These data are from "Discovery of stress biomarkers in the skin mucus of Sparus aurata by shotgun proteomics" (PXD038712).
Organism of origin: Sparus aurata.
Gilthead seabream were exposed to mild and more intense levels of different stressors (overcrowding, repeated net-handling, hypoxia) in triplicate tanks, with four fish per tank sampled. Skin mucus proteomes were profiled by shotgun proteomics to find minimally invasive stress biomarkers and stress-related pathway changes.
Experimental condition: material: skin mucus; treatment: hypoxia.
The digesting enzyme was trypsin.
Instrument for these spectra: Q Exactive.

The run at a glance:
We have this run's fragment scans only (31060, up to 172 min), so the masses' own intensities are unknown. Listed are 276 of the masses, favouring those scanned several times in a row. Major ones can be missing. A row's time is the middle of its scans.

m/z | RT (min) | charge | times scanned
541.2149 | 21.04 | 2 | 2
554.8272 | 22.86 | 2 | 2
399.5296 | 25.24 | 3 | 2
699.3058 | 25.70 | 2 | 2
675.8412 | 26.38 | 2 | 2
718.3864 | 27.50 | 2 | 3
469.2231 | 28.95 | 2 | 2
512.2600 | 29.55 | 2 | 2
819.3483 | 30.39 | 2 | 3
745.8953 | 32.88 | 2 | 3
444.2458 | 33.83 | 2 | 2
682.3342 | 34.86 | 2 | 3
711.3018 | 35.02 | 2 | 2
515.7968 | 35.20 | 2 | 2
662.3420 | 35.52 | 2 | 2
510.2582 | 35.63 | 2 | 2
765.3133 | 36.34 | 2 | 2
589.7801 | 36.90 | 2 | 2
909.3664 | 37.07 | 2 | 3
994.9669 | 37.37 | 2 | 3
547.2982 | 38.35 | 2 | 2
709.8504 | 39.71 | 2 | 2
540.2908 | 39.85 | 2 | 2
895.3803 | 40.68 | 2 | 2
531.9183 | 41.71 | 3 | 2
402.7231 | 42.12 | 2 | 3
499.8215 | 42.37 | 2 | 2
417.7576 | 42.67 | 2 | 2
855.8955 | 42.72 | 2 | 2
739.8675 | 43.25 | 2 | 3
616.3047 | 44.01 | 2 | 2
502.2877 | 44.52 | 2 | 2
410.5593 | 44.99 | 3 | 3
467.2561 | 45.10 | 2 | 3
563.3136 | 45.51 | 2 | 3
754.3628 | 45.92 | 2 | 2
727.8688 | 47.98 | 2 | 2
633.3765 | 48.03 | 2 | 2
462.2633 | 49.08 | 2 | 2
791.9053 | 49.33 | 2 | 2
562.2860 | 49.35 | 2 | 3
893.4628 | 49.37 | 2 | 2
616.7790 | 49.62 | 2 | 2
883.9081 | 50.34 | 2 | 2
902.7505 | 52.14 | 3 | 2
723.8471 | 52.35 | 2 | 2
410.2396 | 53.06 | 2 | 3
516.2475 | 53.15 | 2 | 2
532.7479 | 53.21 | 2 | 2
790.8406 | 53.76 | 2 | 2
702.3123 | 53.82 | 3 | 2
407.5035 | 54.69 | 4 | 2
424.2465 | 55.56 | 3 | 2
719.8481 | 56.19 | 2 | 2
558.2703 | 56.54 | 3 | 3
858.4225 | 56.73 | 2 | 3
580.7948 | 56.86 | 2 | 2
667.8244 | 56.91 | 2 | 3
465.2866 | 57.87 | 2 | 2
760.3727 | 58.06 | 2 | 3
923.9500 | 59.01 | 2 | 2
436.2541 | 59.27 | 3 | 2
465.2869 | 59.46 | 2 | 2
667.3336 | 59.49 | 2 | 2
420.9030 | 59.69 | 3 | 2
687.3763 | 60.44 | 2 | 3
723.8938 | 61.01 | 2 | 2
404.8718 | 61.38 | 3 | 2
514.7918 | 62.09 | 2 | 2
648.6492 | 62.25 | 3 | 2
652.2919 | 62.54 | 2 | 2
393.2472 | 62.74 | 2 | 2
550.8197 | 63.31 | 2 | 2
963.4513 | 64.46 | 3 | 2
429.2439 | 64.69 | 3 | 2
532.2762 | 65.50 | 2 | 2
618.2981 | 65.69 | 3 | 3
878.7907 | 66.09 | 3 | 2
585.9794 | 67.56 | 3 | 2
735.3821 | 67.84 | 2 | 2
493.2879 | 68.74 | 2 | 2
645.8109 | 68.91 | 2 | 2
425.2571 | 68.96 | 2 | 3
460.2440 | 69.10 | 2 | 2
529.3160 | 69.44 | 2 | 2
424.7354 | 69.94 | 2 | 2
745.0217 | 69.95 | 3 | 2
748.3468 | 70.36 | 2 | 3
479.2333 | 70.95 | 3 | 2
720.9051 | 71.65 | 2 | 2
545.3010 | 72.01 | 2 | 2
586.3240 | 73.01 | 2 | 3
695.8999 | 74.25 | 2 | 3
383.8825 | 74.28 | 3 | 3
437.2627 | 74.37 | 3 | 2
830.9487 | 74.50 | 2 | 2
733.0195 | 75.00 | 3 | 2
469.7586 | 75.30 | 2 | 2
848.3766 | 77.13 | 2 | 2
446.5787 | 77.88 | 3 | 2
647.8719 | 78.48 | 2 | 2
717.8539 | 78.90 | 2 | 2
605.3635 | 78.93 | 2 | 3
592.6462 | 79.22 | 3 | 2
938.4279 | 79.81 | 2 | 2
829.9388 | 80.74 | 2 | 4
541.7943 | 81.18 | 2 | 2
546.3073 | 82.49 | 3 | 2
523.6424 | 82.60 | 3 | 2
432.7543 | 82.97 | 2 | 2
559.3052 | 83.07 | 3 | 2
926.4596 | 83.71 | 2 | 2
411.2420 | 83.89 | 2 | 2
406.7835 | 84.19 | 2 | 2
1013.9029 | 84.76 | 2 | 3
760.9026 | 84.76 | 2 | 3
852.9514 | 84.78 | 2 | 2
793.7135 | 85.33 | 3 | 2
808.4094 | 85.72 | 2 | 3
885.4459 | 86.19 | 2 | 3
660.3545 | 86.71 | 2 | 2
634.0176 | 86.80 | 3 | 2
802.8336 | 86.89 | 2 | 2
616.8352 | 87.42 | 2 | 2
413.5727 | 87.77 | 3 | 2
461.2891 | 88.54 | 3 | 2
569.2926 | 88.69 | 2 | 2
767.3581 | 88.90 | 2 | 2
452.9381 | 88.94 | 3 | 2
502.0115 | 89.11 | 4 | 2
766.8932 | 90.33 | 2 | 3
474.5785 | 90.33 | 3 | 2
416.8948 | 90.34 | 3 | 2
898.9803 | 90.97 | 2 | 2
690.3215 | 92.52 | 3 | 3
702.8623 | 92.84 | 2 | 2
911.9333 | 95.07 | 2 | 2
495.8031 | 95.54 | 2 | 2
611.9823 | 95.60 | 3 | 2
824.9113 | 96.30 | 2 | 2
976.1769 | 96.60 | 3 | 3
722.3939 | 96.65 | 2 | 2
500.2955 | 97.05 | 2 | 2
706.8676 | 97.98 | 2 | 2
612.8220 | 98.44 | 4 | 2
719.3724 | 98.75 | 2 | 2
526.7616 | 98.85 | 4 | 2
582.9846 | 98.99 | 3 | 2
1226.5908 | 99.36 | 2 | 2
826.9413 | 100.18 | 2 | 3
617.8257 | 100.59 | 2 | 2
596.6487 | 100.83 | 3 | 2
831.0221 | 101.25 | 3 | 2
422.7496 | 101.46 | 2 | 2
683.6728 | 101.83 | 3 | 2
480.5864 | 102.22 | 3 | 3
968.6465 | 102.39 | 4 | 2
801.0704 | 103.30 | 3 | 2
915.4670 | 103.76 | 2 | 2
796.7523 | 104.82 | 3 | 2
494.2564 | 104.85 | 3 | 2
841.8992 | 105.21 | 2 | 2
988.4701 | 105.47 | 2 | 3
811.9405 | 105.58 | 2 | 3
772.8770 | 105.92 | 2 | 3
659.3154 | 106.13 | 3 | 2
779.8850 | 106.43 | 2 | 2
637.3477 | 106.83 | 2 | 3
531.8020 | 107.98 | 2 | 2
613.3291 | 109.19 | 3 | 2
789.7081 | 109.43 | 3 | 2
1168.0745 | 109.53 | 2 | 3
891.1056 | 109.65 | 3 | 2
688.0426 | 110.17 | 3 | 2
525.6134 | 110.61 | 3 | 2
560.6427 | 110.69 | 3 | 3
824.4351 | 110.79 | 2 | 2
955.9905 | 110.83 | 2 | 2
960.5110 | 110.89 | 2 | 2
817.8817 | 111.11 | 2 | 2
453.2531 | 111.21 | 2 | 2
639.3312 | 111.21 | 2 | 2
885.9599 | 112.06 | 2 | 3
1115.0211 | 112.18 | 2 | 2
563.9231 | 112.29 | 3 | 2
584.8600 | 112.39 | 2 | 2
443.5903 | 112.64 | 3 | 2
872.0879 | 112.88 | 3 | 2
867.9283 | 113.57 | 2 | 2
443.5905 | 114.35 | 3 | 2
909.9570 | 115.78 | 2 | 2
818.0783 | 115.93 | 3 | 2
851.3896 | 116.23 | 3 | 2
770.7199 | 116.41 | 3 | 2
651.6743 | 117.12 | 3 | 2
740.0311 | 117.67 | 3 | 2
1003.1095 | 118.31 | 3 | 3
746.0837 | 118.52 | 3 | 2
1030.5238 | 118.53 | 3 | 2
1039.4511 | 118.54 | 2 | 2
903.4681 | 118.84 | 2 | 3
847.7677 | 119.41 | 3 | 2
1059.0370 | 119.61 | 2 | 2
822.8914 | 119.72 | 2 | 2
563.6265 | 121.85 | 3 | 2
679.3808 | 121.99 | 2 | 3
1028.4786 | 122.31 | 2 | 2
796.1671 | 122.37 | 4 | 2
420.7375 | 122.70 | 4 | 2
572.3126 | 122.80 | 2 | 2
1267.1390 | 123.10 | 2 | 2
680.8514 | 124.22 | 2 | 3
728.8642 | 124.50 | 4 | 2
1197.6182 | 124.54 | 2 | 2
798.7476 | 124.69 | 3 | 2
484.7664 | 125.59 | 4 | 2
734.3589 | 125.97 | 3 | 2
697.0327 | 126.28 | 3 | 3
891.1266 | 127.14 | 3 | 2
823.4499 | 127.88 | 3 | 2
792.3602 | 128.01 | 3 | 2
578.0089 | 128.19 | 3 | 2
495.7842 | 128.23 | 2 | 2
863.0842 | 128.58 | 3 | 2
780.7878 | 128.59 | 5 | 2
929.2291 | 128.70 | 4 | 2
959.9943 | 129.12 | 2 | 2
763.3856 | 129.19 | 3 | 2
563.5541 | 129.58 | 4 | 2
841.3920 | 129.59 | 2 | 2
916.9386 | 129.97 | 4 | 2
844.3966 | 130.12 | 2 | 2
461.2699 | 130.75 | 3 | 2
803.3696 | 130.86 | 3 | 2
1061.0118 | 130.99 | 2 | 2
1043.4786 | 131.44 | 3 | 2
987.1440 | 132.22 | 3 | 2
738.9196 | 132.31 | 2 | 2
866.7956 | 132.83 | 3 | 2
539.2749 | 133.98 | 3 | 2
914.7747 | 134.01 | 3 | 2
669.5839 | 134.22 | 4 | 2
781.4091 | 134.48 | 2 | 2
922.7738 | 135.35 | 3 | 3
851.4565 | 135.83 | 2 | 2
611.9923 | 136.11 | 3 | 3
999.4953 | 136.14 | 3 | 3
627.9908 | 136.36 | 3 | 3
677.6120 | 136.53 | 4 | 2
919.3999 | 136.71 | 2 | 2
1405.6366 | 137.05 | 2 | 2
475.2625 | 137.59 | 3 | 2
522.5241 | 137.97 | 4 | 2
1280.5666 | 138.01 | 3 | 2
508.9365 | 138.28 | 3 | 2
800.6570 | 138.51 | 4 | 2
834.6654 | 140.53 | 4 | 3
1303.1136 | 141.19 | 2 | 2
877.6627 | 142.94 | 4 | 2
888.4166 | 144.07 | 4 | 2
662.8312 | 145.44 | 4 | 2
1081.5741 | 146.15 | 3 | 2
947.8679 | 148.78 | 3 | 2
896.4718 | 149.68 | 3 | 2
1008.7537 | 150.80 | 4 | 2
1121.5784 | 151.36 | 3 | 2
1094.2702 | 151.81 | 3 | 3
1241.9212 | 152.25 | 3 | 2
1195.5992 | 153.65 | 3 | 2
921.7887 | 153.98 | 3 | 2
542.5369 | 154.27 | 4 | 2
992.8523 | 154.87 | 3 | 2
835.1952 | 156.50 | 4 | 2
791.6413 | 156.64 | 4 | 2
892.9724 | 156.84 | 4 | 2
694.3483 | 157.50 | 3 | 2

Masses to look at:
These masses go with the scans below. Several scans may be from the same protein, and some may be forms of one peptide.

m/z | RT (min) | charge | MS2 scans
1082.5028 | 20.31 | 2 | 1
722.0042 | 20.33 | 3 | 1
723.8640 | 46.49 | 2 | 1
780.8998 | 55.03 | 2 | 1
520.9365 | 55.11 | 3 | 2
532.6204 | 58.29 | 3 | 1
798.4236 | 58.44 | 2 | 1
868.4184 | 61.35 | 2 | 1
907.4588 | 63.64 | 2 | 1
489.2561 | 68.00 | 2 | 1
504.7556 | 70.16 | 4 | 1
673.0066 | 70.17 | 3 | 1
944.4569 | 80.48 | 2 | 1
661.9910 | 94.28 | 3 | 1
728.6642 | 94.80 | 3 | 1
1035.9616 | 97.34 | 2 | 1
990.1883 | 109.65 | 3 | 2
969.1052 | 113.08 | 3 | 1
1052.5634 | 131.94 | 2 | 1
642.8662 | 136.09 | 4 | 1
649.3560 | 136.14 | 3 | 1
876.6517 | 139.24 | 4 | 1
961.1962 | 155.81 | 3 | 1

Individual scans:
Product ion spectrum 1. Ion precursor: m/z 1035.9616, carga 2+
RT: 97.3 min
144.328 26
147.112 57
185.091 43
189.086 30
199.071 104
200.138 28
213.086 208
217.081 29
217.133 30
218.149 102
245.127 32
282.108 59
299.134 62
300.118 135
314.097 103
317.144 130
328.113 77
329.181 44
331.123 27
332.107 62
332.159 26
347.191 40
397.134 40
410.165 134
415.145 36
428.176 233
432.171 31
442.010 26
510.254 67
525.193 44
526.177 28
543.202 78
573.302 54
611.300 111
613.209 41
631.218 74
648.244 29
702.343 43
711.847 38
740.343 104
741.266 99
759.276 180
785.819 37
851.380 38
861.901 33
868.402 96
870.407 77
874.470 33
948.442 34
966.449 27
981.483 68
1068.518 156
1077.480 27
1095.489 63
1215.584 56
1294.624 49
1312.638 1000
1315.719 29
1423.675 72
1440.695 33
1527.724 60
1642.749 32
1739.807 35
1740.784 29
Shortlist: {"DTDPDSQPFSLQETYEAK": "near certain"}
From: Septin (SEPTIN8, A0A671YAC4)
Matched peaks: y1 = 147.112, y2 = 218.149, y3 = 347.191, y4 = 510.254, y5 = 611.300, y6 = 740.343, y7 = 868.402, y8 = 981.483, y9 = 1068.518, y10 = 1215.584, y11 = 1312.638, y12 = 1440.695, y13 = 1527.724, y14 = 1642.749, y15 = 1739.807, y15²⁺ = 870.407, b2 = 217.081, b3 = 332.107, b6 = 631.218, b7 = 759.276, y2-H2O = 200.138, y3-H2O = 329.181, y7-NH3 = 851.380, y11-H2O = 1294.624, y12-NH3 = 1423.675, y12-H2O²⁺ = 711.847, y15-NH3²⁺ = 861.901, b2-H2O = 199.071, b3-H2O = 314.097, b5-H2O = 526.177, b6-H2O = 613.209, b7-H2O = 741.266, a2 = 189.086, int. DP-CO = 185.091, int. DP = 213.086, int. PF-CO = 217.133, int. PF = 245.127, int. PDS-H2O = 282.108, int. PDS = 300.118, int. DPD = 328.113, int. DSQ = 331.123, int. PFS = 332.159, int. DPDS = 415.145, int. PDSQ = 428.176, int. PFSLQ = 573.302, int. PFSLQE = 702.343

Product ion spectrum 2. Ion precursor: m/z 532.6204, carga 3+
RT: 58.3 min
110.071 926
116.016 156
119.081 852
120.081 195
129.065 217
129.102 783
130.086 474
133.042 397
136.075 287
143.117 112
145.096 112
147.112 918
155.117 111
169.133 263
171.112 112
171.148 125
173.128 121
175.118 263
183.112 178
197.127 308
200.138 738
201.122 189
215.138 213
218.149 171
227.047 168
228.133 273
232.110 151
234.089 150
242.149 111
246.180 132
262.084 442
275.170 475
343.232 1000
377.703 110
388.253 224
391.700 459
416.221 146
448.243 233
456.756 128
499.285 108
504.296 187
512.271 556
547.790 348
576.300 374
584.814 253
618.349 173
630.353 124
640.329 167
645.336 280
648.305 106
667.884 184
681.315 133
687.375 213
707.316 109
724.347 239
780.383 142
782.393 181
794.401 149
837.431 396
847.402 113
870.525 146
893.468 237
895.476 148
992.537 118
Shortlist: {"TC[Carbamidomethyl]VVEHSEVLVPVK": "near certain"}
From: Ig-like domain-containing protein (A0A671USN8)
Matched peaks: y1 = 147.112, y2 = 246.180, y3 = 343.232, y8 = 870.525, y9²⁺ = 504.296, y11²⁺ = 618.349, y12²⁺ = 667.884, b2 = 262.084, y1-H2O = 129.102, y1-NH3 = 130.086, a2 = 234.089, imm. H = 110.071, imm. C(cam) = 133.042

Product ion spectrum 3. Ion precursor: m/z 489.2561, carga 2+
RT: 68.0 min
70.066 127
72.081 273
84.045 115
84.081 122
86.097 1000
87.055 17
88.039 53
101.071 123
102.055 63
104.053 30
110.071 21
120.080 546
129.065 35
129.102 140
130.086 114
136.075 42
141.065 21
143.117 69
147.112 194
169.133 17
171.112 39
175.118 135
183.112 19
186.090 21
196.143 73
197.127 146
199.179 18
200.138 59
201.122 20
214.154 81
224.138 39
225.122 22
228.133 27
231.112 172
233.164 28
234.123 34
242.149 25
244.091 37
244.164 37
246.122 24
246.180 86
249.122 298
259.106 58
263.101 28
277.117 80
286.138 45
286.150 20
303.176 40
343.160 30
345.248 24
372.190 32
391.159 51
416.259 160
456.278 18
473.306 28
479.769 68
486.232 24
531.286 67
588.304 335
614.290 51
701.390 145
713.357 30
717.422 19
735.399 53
Shortlist: {"EFLGDLQR": "near certain"}
From: Septin (SEPTIN8, A0A671YAC4)
Matched peaks: y1 = 175.118, y2 = 303.176, y3 = 416.259, y4 = 531.286, y5 = 588.304, y6 = 701.390, b2 = 277.117, y2-NH3 = 286.150, b2-H2O = 259.106, b3-H2O = 372.190, a1 = 102.055, a2 = 249.122, int. LG-CO = 143.117, int. LG = 171.112, int. LQ-CO = 214.154, int. LQ = 242.149, int. LGD = 286.138, imm. E-H2O = 84.045, imm. L/I = 86.097, imm. D = 88.039, imm. Q = 101.071, imm. F = 120.080

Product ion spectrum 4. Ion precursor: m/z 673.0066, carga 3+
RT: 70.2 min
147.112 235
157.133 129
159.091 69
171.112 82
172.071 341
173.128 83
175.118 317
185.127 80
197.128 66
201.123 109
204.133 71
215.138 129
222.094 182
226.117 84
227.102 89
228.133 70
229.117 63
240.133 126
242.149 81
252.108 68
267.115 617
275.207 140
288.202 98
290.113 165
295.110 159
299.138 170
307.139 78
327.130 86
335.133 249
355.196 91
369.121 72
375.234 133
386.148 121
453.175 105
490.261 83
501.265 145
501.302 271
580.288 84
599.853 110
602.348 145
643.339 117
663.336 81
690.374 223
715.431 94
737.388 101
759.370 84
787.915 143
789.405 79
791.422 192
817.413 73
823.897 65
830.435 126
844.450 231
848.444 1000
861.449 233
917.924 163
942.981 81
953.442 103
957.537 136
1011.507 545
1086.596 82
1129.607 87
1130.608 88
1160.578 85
Shortlist: {"MYFTSEKGDEILTPEKK via the M+1 peak": "near certain"}
From: Ig-like domain-containing protein (A0A671USN8)
Matched peaks: y1 = 147.112, y2 = 275.207, y4 = 501.302, y5 = 602.348, y6 = 715.431, y10 = 1129.607, y13²⁺ = 737.388, y14²⁺ = 787.915, y15²⁺ = 861.449, y16²⁺ = 942.981, b2 = 295.110, y4-H2O²⁺ = 242.149, a2 = 267.115, int. PEK = 355.196, y10+i = 1130.608

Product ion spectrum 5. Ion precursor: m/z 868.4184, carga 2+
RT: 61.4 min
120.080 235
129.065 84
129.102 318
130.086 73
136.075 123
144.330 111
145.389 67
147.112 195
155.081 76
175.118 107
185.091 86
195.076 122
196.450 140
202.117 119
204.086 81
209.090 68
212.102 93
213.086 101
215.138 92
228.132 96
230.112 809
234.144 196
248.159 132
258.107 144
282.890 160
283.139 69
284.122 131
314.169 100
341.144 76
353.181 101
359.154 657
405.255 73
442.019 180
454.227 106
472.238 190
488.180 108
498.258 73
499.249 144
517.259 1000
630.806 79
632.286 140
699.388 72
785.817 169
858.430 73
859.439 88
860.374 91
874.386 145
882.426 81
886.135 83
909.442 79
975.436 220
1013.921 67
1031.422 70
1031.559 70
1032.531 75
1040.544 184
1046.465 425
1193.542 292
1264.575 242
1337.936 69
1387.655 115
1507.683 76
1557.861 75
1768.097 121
Shortlist: {"TQELAFATNQDPADSK": "very likely"}
From: Dedicator of cytokinesis 6 (DOCK6, A0A671V0T5)
Matched peaks: y1 = 147.112, y2 = 234.144, y5 = 517.259, y6 = 632.286, y8 = 874.386, y9 = 975.436, y10 = 1046.465, y11 = 1193.542, y12 = 1264.575, b2 = 230.112, b3 = 359.154, b4 = 472.238, y1-H2O = 129.102, y1-NH3 = 130.086, y5-H2O = 499.249, b2-H2O = 212.102, b2-NH3 = 213.086, b3-H2O = 341.144, b4-H2O = 454.227, a2 = 202.117, int. QE = 258.107, int. DPA = 284.122, int. ELA = 314.169, imm. F = 120.080

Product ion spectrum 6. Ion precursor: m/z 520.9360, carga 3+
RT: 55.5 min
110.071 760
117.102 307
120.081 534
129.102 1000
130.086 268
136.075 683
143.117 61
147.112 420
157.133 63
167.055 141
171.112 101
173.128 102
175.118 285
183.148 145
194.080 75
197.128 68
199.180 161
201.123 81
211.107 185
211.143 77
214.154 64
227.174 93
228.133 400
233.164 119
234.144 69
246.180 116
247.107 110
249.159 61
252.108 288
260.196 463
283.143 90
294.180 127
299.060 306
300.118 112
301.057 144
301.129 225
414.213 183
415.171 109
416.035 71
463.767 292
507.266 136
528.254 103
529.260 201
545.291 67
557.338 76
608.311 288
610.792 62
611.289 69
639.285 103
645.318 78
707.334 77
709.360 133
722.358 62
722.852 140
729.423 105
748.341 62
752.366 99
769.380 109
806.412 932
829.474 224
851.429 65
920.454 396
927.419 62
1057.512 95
Shortlist: {"VQIYHNPTTNAFR": "near certain"}
From: Vasodilator-stimulated phosphoprotein (vaspb, A0A671V2Q8)
Matched peaks: y1 = 175.118, y4 = 507.266, y5 = 608.311, y6 = 709.360, y7 = 806.412, y8 = 920.454, y9 = 1057.512, y9²⁺ = 529.260, y10²⁺ = 610.792, b2 = 228.133, y12-H2O²⁺ = 722.358, y12-NH3²⁺ = 722.852, b2-NH3 = 211.107, int. HN = 252.108, int. YH = 301.129, int. IYH = 414.213, int. YHN = 415.171, int. IYHN = 528.254, imm. H = 110.071, imm. F = 120.081, imm. Y = 136.075, y10²⁺+i = 611.289

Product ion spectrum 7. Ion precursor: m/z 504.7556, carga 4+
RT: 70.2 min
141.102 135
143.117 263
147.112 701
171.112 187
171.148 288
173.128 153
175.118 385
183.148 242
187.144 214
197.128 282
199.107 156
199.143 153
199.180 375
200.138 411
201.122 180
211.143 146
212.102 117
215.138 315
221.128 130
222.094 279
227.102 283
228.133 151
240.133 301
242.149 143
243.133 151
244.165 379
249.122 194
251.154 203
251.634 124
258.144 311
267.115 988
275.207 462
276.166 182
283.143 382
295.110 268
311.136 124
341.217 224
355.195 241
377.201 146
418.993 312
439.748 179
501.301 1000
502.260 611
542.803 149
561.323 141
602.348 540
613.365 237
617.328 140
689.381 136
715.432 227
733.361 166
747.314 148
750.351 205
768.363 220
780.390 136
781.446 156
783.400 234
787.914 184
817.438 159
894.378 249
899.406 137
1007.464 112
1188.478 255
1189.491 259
Shortlist: {"MYFTSEKGDEILTPEKK": "near certain"}
From: Ig-like domain-containing protein (A0A671USN8)
Matched peaks: y1 = 147.112, y2 = 275.207, y4 = 501.301, y4²⁺ = 251.154, y5 = 602.348, y6 = 715.432, y14²⁺ = 787.914, b2 = 295.110, b10 = 1188.478, y4-H2O²⁺ = 242.149, a2 = 267.115, int. PEK = 355.195, b10+i = 1189.491

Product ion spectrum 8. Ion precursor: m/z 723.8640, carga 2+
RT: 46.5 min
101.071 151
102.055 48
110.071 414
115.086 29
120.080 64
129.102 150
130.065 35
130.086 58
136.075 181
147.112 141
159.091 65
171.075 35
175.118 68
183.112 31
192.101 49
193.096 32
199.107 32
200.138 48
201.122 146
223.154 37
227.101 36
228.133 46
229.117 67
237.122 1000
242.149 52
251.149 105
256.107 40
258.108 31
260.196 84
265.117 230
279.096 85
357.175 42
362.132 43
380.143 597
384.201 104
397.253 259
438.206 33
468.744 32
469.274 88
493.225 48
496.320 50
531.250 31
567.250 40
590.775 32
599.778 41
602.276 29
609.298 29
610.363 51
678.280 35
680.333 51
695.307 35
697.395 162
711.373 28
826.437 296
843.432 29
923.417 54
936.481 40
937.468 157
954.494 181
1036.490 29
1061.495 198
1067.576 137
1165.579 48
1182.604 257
Shortlist: {"TYDLQESNVHLK": "near certain"}
From: Septin (SEPTIN8, A0A671YAC4)
Matched peaks: y1 = 147.112, y2 = 260.196, y3 = 397.253, y4 = 496.320, y5 = 610.363, y6 = 697.395, y7 = 826.437, y8 = 954.494, y9 = 1067.576, y10 = 1182.604, b2 = 265.117, b3 = 380.143, b4 = 493.225, y1-H2O = 129.102, y1-NH3 = 130.086, y8-H2O = 936.481, y8-NH3 = 937.468, y8-H2O²⁺ = 468.744, y10-NH3 = 1165.579, b3-H2O = 362.132, a2 = 237.122, int. DL-CO = 201.122, int. HL-CO = 223.154, int. DL = 229.117, int. LQ = 242.149, int. HL = 251.149, int. QE = 258.108, int. YD = 279.096, int. DLQ = 357.175, int. SNVH = 438.206, imm. Q = 101.071, imm. E = 102.055, imm. H = 110.071, imm. Y = 136.075

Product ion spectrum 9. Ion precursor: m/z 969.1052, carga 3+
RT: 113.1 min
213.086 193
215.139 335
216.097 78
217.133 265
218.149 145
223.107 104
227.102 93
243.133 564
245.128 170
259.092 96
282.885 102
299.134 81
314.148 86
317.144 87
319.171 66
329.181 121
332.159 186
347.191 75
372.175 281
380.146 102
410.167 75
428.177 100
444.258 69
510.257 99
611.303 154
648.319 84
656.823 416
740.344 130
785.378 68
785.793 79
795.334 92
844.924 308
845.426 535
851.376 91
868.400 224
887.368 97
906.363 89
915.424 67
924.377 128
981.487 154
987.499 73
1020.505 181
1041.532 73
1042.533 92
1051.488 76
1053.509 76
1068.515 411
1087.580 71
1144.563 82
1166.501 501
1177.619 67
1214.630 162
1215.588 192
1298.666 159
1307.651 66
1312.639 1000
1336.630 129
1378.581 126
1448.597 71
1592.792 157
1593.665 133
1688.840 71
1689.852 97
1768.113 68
Compared with scan 1, this peptide measures about 834.39 Da heavier. The peaks in common include that scan's y4, y5, y6, y7, y8, y9, y10 and y11. Moved by the same mass: scan 1's b3 to 1166.501 (b10 here), b7 to 1593.665 (b14 here).
Shortlist: {"LEEMGFKDTDPDSQPFSLQETYEAK": "near certain"}
From: Septin (SEPTIN8, A0A671YAC4)
Matched peaks: y2 = 218.149, y3 = 347.191, y4 = 510.257, y5 = 611.303, y6 = 740.344, y7 = 868.400, y8 = 981.487, y9 = 1068.515, y10 = 1215.588, y11 = 1312.639, y11²⁺ = 656.823, b2 = 243.133, b3 = 372.175, b10 = 1166.501, b12 = 1378.581, b14 = 1593.665, y3-H2O = 329.181, y7-NH3 = 851.376, b13-NH3 = 1448.597, a2 = 215.139, int. DP = 213.086, int. SQ = 216.097, int. PF-CO = 217.133, int. PF = 245.128, int. EE = 259.092, int. PFS-H2O = 314.148, int. PFS = 332.159, int. PDSQ = 428.177

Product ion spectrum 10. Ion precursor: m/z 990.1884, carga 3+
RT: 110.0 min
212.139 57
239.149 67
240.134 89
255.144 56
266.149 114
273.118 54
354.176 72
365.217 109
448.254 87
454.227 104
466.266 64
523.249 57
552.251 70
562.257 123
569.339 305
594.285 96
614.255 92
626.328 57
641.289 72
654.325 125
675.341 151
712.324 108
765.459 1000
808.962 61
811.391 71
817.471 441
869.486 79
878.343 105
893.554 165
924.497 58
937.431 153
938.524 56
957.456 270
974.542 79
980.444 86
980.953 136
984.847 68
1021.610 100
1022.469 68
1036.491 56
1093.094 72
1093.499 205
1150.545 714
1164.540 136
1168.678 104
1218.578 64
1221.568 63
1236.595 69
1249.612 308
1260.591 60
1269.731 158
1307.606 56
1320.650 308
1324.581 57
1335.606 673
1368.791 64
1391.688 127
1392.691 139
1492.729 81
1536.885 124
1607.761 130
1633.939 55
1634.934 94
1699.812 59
Shortlist: {"[Gln->pyro-Glu]-QTIQC[Carbamidomethyl]AVTHAAGNPPAVTFQKPVPPISR": "near certain"}
From: Ig-like domain-containing protein (A0A671USN8)
Matched peaks: y5 = 569.339, y7 = 765.459, y8 = 893.554, y9 = 1021.610, y10 = 1168.678, y11 = 1269.731, y12 = 1368.791, y14 = 1536.885, y15 = 1633.939, y15²⁺ = 817.471, y18²⁺ = 938.524, y21²⁺ = 1093.094, b4 = 454.227, b5 = 614.255, b9 = 1022.469, b10 = 1093.499, b11 = 1164.540, b12 = 1221.568, b13 = 1335.606, b17 = 1699.812, y15-NH3²⁺ = 808.962, a13 = 1307.606, int. PPA = 266.149, int. PPAV = 365.217, int. PPAVT = 466.266, y15+i = 1634.934

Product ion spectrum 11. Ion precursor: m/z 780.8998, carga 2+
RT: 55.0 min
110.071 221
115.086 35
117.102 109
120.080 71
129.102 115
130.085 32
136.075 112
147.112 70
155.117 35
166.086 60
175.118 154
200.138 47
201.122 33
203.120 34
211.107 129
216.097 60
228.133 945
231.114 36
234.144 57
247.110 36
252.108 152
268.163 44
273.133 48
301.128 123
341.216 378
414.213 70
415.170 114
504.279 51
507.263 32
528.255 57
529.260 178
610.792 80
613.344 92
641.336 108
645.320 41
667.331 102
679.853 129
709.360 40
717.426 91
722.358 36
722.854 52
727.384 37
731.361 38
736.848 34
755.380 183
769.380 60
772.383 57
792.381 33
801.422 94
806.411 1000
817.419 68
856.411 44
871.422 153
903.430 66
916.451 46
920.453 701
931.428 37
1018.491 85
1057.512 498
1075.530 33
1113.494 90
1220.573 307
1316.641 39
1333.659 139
Same neutral mass as scan 6, in a different charge state and at about the same time. Shared peaks include that scan's y1, y4, y6, y7, y8, y9, y9²⁺ and y10²⁺.
Shortlist: {"VQIYHNPTTNAFR": "near certain"}
From: Vasodilator-stimulated phosphoprotein (vaspb, A0A671V2Q8)
Matched peaks: y1 = 175.118, y4 = 507.263, y6 = 709.360, y7 = 806.411, y8 = 920.453, y9 = 1057.512, y9²⁺ = 529.260, y10 = 1220.573, y10²⁺ = 610.792, y11 = 1333.659, y11²⁺ = 667.331, y12²⁺ = 731.361, b2 = 228.133, b3 = 341.216, b4 = 504.279, b5 = 641.336, b6 = 755.380, y8-NH3 = 903.430, y11-NH3 = 1316.641, y12-H2O²⁺ = 722.358, y12-NH3²⁺ = 722.854, b2-NH3 = 211.107, a2 = 200.138, a5 = 613.344, a6 = 727.384, parent-NH3²⁺ = 772.383, int. TN = 216.097, int. HN = 252.108, int. YH-CO = 273.133, int. YH = 301.128, int. IYH = 414.213, int. YHN = 415.170, int. IYHN = 528.255, imm. H = 110.071, imm. F = 120.080, imm. Y = 136.075

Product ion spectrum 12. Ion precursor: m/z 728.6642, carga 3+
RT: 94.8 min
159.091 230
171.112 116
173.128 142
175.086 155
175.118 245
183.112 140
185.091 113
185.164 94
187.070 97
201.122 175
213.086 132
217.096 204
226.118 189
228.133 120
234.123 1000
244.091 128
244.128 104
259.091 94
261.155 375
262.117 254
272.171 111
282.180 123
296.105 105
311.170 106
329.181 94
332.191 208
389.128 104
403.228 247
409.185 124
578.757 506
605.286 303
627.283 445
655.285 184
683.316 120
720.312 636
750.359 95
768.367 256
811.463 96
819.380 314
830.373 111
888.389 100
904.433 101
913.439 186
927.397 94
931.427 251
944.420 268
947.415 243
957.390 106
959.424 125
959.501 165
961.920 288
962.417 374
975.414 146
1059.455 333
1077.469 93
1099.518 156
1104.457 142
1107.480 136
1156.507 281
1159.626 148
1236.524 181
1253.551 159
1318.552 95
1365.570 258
Shortlist: {"HTDLMGLYPPPDEDEAVER": "very likely"}
From: Dedicator of cytokinesis 6 (DOCK6, A0A671V0T5)
Matched peaks: y1 = 175.118, y3 = 403.228, y9 = 1059.455, y10 = 1156.507, y10²⁺ = 578.757, y11 = 1253.551, y11²⁺ = 627.283, b6 = 655.285, b7 = 768.367, b8 = 931.427, y11-NH3 = 1236.524, b7-H2O = 750.359
Another precursor seems to contribute: NFFTRYDYEEVDSDAANK [z=3] - y2 = 261.155, b2 = 262.117, y3 = 332.191, b3 = 409.185, y6 = 605.286, y7 = 720.312, y8 = 819.380, b7 = 944.420, y10 = 1077.469, b8 = 1107.480, b10 = 1365.570

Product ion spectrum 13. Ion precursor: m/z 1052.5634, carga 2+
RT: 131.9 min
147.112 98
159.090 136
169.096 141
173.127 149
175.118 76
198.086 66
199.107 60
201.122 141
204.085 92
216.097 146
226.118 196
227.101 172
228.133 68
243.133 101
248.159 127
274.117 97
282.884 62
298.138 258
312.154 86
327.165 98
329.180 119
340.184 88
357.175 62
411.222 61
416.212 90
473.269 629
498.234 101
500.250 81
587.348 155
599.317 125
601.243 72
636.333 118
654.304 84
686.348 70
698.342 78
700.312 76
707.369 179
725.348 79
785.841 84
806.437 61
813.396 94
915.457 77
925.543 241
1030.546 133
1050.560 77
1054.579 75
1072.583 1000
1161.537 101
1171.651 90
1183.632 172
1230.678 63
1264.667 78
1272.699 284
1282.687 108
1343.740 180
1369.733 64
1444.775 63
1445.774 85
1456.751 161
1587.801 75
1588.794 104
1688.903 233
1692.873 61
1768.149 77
Shortlist: {"SLQSPFTATVPASTEDVLLK": "very likely"}
From: Conserved oligomeric Golgi complex subunit 3 (COG3, A0A671TR37)
Matched peaks: y1 = 147.112, y10 = 1072.583, y11 = 1171.651, y12 = 1272.699, y13 = 1343.740, y14 = 1444.775, y16 = 1688.903, b2 = 201.122, b3 = 329.180, b4 = 416.212, y10-H2O = 1054.579, b3-NH3 = 312.154, b9-H2O = 915.457, a2 = 173.127, int. PAST = 357.175, int. PASTED = 601.243, y14+i = 1445.774

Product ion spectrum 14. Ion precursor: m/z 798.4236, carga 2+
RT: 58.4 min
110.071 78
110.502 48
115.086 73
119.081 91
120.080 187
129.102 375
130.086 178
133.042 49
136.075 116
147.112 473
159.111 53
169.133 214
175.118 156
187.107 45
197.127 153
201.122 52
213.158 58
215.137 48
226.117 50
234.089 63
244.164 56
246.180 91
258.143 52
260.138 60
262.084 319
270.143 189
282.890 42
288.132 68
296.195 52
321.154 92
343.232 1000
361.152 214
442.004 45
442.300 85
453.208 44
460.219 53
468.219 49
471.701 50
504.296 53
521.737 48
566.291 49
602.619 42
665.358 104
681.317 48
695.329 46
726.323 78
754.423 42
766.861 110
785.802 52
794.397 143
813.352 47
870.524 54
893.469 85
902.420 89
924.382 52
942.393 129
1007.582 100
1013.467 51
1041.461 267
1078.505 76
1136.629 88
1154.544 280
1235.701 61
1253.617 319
Same neutral mass as scan 2, in a different charge state and at about the same time. Recurring here: scan 2's b2, y1, y2, y3, y8 and y9²⁺.
Shortlist: {"TC[Carbamidomethyl]VVEHSEVLVPVK": "near certain"}
From: Ig-like domain-containing protein (A0A671USN8)
Matched peaks: y1 = 147.112, y2 = 246.180, y3 = 343.232, y4 = 442.300, y8 = 870.524, y9 = 1007.582, y9²⁺ = 504.296, y10 = 1136.629, y11 = 1235.701, b2 = 262.084, b3 = 361.152, b4 = 460.219, b6 = 726.323, b7 = 813.352, b8 = 942.393, b8²⁺ = 471.701, b9 = 1041.461, b10 = 1154.544, b11 = 1253.617, y1-H2O = 129.102, y1-NH3 = 130.086, b8-H2O = 924.382, a2 = 234.089, a9 = 1013.467, int. VP-CO = 169.133, int. VP = 197.127, int. VL = 213.158, int. VPV = 296.195, int. VEHS = 453.208, imm. H = 110.071, imm. C(cam) = 133.042

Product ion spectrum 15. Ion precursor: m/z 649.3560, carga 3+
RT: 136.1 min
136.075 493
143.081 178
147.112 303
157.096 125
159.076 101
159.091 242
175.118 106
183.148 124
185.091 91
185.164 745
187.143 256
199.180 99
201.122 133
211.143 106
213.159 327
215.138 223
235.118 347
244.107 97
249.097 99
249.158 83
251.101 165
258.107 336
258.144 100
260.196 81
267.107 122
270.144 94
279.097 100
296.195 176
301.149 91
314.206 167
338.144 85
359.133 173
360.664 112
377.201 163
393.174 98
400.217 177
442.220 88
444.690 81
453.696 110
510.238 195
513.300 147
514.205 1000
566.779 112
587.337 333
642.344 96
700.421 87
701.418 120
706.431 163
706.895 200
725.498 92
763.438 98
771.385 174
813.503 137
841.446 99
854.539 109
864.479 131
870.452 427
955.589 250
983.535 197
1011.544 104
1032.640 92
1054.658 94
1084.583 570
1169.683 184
Shortlist: {"AADYLGWDVTELRPVLK": "very likely"}
From: Diacylglycerol kinase (DGKA, A0A671YK00)
Matched peaks: y1 = 147.112, y2 = 260.196, y6 = 725.498, y7 = 854.539, y8 = 955.589, y9 = 1054.658, y10 = 1169.683, y12²⁺ = 706.895, y13²⁺ = 763.438, b2 = 143.081, b3 = 258.107, int. GWD = 359.133, imm. Y = 136.075, imm. W = 159.091

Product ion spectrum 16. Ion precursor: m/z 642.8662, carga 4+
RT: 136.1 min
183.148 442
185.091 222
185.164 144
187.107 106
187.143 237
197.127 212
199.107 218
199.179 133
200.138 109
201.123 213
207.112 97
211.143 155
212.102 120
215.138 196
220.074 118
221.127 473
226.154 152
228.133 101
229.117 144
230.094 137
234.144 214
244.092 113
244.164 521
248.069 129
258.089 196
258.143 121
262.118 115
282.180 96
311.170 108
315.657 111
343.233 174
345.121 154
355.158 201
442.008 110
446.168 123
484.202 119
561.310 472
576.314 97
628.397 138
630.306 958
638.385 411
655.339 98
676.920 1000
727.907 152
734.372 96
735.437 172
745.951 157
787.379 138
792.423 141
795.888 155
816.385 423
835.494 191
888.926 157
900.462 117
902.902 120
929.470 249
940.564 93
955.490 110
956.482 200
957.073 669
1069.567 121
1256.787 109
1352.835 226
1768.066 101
Shortlist: {"TPC[Carbamidomethyl]SPIPGVGLHPPGPPLARPILPK": "very likely"}
From: Endoplasmic reticulum junction formation protein lunapark (lnpk, A0A671U9I0)
Matched peaks: y2 = 244.164, y12²⁺ = 628.397, y13 = 1352.835, y13²⁺ = 676.920, y19²⁺ = 957.073, y19³⁺ = 638.385, b2 = 199.107, b4 = 446.168, b15²⁺ = 734.372, y2-H2O = 226.154, int. PLA = 282.180, int. PGVG = 311.170, int. PC[Carbamidomethyl]S = 345.121, int. PGVGLH = 561.310
Another precursor seems to contribute: VSLTEEQLVLWPADAEK [z=3] - b2 = 187.107, y6 = 630.306, b7 = 787.379, y7 = 816.385, b8 = 900.462, y8 = 929.470

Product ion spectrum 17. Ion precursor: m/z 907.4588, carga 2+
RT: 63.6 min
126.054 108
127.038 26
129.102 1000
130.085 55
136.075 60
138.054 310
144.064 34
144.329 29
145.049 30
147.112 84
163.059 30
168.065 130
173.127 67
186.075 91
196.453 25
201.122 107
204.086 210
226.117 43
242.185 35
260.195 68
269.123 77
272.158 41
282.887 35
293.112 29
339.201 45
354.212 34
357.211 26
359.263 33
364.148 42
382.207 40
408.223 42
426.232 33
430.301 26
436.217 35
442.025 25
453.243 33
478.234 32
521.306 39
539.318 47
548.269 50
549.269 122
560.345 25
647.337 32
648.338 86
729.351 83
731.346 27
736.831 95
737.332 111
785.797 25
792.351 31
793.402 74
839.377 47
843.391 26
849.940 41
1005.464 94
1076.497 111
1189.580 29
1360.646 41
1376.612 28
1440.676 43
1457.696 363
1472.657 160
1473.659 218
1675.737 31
Shortlist: {"DLKPGNLAVNENC[Carbamidomethyl]ELK": "near certain"}
From: mitogen-activated protein kinase (zgc:171775, A0A671U8S3)
Matched peaks: y1 = 147.112, y2 = 260.195, y4 = 549.269, y6 = 792.351, y8 = 1005.464, y9 = 1076.497, y10 = 1189.580, y12 = 1360.646, y13 = 1457.696, y13²⁺ = 729.351, y14²⁺ = 793.402, y15²⁺ = 849.940, b3 = 357.211, y1-H2O = 129.102, y1-NH3 = 130.085, y2-H2O = 242.185, y13-NH3 = 1440.676, b3-H2O = 339.201, a2 = 201.122, int. PGN = 269.123, int. PGNL = 382.207, int. PGNLA = 453.243

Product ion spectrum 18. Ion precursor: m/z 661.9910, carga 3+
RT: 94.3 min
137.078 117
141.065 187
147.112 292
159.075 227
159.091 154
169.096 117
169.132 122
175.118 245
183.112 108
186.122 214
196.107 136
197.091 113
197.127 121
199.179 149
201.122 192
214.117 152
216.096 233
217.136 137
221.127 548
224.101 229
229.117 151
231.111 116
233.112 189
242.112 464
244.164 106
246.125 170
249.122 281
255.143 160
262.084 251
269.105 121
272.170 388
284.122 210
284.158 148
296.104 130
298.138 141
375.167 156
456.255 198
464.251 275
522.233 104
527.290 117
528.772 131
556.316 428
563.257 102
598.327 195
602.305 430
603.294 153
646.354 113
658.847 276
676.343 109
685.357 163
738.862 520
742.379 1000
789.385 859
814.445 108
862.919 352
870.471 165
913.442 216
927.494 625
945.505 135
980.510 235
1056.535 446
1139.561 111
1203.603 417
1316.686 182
Shortlist: {"GTTFTC[Carbamidomethyl]LFEGKGEGNIPR": "near certain"}
From: Ig-like domain-containing protein (A0A671USN8)
Matched peaks: y1 = 175.118, y2 = 272.170, y5 = 556.316, y6 = 685.357, y7 = 742.379, y8 = 870.471, y9 = 927.494, y9²⁺ = 464.251, y10 = 1056.535, y10²⁺ = 528.772, y11 = 1203.603, y11²⁺ = 602.305, y12 = 1316.686, y12²⁺ = 658.847, y13²⁺ = 738.862, y14²⁺ = 789.385, y15²⁺ = 862.919, y16²⁺ = 913.442, b2 = 159.075, y2-NH3 = 255.143, b2-H2O = 141.065, b3-H2O = 242.112, int. GK = 186.122, int. TF-CO = 221.127, int. TF-H2O = 231.111, int. TF = 249.122, int. TC[Carbamidomethyl] = 262.084, int. TC[Carbamidomethyl]L = 375.167, int. FTC[Carbamidomethyl]L = 522.233

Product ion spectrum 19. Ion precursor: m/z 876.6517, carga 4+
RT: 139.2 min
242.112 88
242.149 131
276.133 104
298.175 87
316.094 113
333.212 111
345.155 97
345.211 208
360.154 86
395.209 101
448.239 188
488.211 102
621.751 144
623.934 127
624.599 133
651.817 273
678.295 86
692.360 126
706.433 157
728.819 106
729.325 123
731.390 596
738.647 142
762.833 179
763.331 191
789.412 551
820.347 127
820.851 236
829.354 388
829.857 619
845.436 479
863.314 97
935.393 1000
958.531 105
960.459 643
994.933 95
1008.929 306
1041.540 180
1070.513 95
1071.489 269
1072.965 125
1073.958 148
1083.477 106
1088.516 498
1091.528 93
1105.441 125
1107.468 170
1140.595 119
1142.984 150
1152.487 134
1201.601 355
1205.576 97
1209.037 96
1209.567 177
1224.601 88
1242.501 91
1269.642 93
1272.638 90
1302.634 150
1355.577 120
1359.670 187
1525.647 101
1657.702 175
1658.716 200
Shortlist: {"YC[Carbamidomethyl]C[Carbamidomethyl]EHLLEHITSNPDFQSALQDNPSVDSVK": "near certain"}
From: Protein phosphatase 1A (PPM1A, A0A671WF98)
Matched peaks: y3 = 333.212, y4 = 448.239, y7 = 731.390, y8 = 845.436, y9 = 960.459, y10 = 1088.516, y11 = 1201.601, y12 = 1272.638, y13 = 1359.670, b6 = 863.314, b8 = 1105.441, b9 = 1242.501, b9²⁺ = 621.751, b10 = 1355.577, b10²⁺ = 678.295, b11²⁺ = 728.819, b13 = 1657.702, b13²⁺ = 829.354, b15²⁺ = 935.393, b15³⁺ = 623.934, b16²⁺ = 1008.929, b17²⁺ = 1072.965, y10-H2O = 1070.513, y10-NH3 = 1071.489, b12-H2O = 1525.647, b12-H2O²⁺ = 763.331, b13-H2O²⁺ = 820.347, b18-H2O²⁺ = 1107.468, b19-H2O²⁺ = 1142.984, int. LQ = 242.149, int. FQ = 276.133, int. PDF = 360.154, int. PDFQ = 488.211, b11²⁺+i = 729.325, b13-H2O²⁺+i = 820.851, b13²⁺+i = 829.857, b13+i = 1658.716

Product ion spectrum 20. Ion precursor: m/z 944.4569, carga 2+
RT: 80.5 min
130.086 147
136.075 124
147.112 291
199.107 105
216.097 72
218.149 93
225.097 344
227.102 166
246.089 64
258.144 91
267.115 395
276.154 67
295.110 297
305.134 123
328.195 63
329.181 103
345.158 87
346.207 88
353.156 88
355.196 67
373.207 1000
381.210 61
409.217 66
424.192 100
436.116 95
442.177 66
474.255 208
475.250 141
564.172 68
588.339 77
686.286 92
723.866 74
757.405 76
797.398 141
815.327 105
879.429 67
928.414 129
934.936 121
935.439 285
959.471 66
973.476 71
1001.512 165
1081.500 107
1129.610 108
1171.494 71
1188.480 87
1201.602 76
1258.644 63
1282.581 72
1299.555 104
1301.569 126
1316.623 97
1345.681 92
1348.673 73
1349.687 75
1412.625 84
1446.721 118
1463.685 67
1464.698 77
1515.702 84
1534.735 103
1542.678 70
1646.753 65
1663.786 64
Against scan 7, the neutral mass is about 128.09 Da lighter. Recurring here: that scan's b2, b10 and y1. Shifted by that mass, divided by the ion's charge: that scan's y4 to 373.207 (y3 here), y5 to 474.255 (y4 here), y14²⁺ to 723.866 (y13²⁺ here).
Shortlist: {"MYFTSEKGDEILTPEK": "near certain"}
From: Ig-like domain-containing protein (A0A671USN8)
Matched peaks: y1 = 147.112, y2 = 276.154, y3 = 373.207, y4 = 474.255, y9 = 1001.512, y10 = 1129.610, y11 = 1258.644, y12 = 1345.681, y13 = 1446.721, y13²⁺ = 723.866, y14²⁺ = 797.398, b2 = 295.110, b3 = 442.177, b10 = 1188.480, b11 = 1301.569, b13 = 1515.702, y1-NH3 = 130.086, y2-H2O = 258.144, y3-H2O = 355.196, a2 = 267.115, parent-H2O²⁺ = 935.439, int. TP = 199.107, int. PE = 227.102, imm. Y = 136.075

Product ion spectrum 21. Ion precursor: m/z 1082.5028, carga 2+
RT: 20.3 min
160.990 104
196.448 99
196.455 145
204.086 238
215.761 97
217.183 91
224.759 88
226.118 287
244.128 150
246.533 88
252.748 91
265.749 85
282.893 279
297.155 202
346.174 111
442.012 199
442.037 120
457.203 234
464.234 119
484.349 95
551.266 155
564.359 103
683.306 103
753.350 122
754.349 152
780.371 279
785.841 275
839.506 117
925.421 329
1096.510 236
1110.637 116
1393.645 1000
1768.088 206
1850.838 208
Shortlist: {"AATAPSSGQPEASTQGTASSTEK": "very likely"}
From: Pre-B-cell leukemia homeobox interacting protein 1b (pbxip1b, A0A671X7R4)
Matched peaks: y4 = 464.234, y5 = 551.266, y8 = 780.371, y11 = 1096.510, y14 = 1393.645, y19²⁺ = 925.421, b3 = 244.128, b3-H2O = 226.118, b4-H2O = 297.155, b9-H2O = 753.350, int. PSSGQ = 457.203

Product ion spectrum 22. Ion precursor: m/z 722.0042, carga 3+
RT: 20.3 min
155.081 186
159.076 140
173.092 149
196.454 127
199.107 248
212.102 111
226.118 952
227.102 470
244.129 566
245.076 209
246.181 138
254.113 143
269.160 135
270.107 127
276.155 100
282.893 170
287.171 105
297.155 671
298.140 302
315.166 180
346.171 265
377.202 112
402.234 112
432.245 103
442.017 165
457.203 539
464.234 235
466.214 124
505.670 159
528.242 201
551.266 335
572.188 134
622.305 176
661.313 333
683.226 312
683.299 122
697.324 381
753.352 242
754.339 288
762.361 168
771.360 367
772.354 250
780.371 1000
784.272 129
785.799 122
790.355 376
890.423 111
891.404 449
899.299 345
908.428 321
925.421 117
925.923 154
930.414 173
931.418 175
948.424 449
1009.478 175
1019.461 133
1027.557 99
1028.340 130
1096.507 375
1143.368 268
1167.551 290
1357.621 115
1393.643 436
The same neutral mass as scan 21, at another charge and at about the same time. Recurring here: scan 21's b3, y4, y5, y8, y11, y14 and y19²⁺.
Shortlist: {"AATAPSSGQPEASTQGTASSTEK": "near certain"}
From: Pre-B-cell leukemia homeobox interacting protein 1b (pbxip1b, A0A671X7R4)
Matched peaks: y2 = 276.155, y3 = 377.202, y4 = 464.234, y5 = 551.266, y6 = 622.305, y8 = 780.371, y9 = 908.428, y10 = 1009.478, y11 = 1096.507, y12 = 1167.551, y14 = 1393.643, y14²⁺ = 697.324, y19²⁺ = 925.421, b3 = 244.129, b4 = 315.166, b9 = 771.360, y8-H2O = 762.361, y9-H2O = 890.423, y9-NH3 = 891.404, b3-H2O = 226.118, b4-H2O = 297.155, b9-H2O = 753.352, b9-NH3 = 754.339, a4 = 287.171, int. AT-H2O = 155.081, int. AS = 159.076, int. AT = 173.092, int. PE-CO = 199.107, int. PE = 227.102, int. PEA = 298.140, int. PSSGQ = 457.203, y19²⁺+i = 925.923
Another precursor seems to contribute: GEHDEDTDEDAGTEDNGEVK [z=3] - y2 = 246.181, y4 = 432.245, y6 = 661.313, b6 = 683.226, b7 = 784.272, y7 = 790.355, b8 = 899.299, y9 = 948.424, y10 = 1019.461, b9 = 1028.340, b10 = 1143.368

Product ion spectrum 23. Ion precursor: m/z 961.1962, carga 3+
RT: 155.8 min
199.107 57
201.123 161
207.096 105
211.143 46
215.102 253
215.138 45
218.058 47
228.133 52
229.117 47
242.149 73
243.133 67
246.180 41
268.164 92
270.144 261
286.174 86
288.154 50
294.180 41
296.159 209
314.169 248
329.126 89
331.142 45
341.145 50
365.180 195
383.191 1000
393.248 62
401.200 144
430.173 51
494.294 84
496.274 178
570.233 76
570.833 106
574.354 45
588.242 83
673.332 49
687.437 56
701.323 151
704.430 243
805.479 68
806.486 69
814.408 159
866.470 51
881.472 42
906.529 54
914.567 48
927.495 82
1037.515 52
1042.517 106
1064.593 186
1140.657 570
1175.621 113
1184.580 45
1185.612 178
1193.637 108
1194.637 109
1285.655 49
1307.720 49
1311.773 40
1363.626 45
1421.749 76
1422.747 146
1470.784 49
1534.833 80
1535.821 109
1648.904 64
Shortlist: {"DIPNGATVLVGGFGLC[Carbamidomethyl]GIPENLINSLLK": "very likely"}
From: Succinyl-CoA:3-ketoacid-coenzyme A transferase (OXCT2, A0A671V3I3)
Matched peaks: y5 = 574.354, y6 = 687.437, y8 = 914.567, y10 = 1140.657, y10²⁺ = 570.833, y13 = 1470.784, b2 = 229.117, b9 = 881.472, a2 = 201.123

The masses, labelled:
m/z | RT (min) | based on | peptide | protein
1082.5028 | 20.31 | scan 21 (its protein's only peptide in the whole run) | AATAPSSGQPEASTQGTASSTEK | pbxip1b (rests on one peptide)
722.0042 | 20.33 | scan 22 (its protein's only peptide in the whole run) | AATAPSSGQPEASTQGTASSTEK | pbxip1b (rests on one peptide)
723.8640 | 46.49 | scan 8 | TYDLQESNVHLK | SEPTIN8
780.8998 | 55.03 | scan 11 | VQIYHNPTTNAFR | vaspb
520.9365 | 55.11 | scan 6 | VQIYHNPTTNAFR | vaspb
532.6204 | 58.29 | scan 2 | TC[Carbamidomethyl]VVEHSEVLVPVK | Ig-like domain-containing protein (A0A671USN8)
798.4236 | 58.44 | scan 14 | TC[Carbamidomethyl]VVEHSEVLVPVK | Ig-like domain-containing protein (A0A671USN8)
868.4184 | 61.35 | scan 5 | TQELAFATNQDPADSK | DOCK6
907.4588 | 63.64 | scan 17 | DLKPGNLAVNENC[Carbamidomethyl]ELK | mitogen-activated protein kinase (A0A671U8S3)
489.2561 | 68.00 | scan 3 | EFLGDLQR | SEPTIN8
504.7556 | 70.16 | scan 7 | MYFTSEKGDEILTPEKK | Ig-like domain-containing protein (A0A671USN8)
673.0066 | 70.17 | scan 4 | MYFTSEKGDEILTPEKK via the M+1 peak | Ig-like domain-containing protein (A0A671USN8)
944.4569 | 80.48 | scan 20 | MYFTSEKGDEILTPEK | Ig-like domain-containing protein (A0A671USN8)
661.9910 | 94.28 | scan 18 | GTTFTC[Carbamidomethyl]LFEGKGEGNIPR | Ig-like domain-containing protein (A0A671USN8)
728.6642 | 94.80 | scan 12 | HTDLMGLYPPPDEDEAVER | DOCK6
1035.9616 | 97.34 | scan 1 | DTDPDSQPFSLQETYEAK | SEPTIN8
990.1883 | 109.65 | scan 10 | [Gln->pyro-Glu]-QTIQC[Carbamidomethyl]AVTHAAGNPPAVTFQKPVPPISR | Ig-like domain-containing protein (A0A671USN8)
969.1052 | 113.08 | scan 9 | LEEMGFKDTDPDSQPFSLQETYEAK | SEPTIN8
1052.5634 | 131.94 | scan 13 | SLQSPFTATVPASTEDVLLK | COG3
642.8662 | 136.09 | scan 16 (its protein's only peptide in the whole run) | TPC[Carbamidomethyl]SPIPGVGLHPPGPPLARPILPK | lnpk (rests on one peptide)
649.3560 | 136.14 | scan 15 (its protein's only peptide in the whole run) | AADYLGWDVTELRPVLK | DGKA (rests on one peptide)
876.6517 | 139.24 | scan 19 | YC[Carbamidomethyl]C[Carbamidomethyl]EHLLEHITSNPDFQSALQDNPSVDSVK | PPM1A
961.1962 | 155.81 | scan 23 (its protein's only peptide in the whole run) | DIPNGATVLVGGFGLC[Carbamidomethyl]GIPENLINSLLK | OXCT2 (rests on one peptide)

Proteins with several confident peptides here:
- Scans 1, 3, 8 and 9: 4 peptides of Septin (SEPTIN8, A0A671YAC4). These scans cover residues 87-98, 305-329 and 332-339 of its 478 residues.
- Scans 2, 4, 7, 10, 14, 18 and 20: 5 peptides of Ig-like domain-containing protein (A0A671USN8). These scans cover residues 215-242, 321-338, 390-406 and 433-446 of its 582 residues.
- Scans 5 and 12: 2 peptides of Dedicator of cytokinesis 6 (DOCK6, A0A671V0T5). These scans cover residues 223-241 and 1970-1985 of its 2098 residues.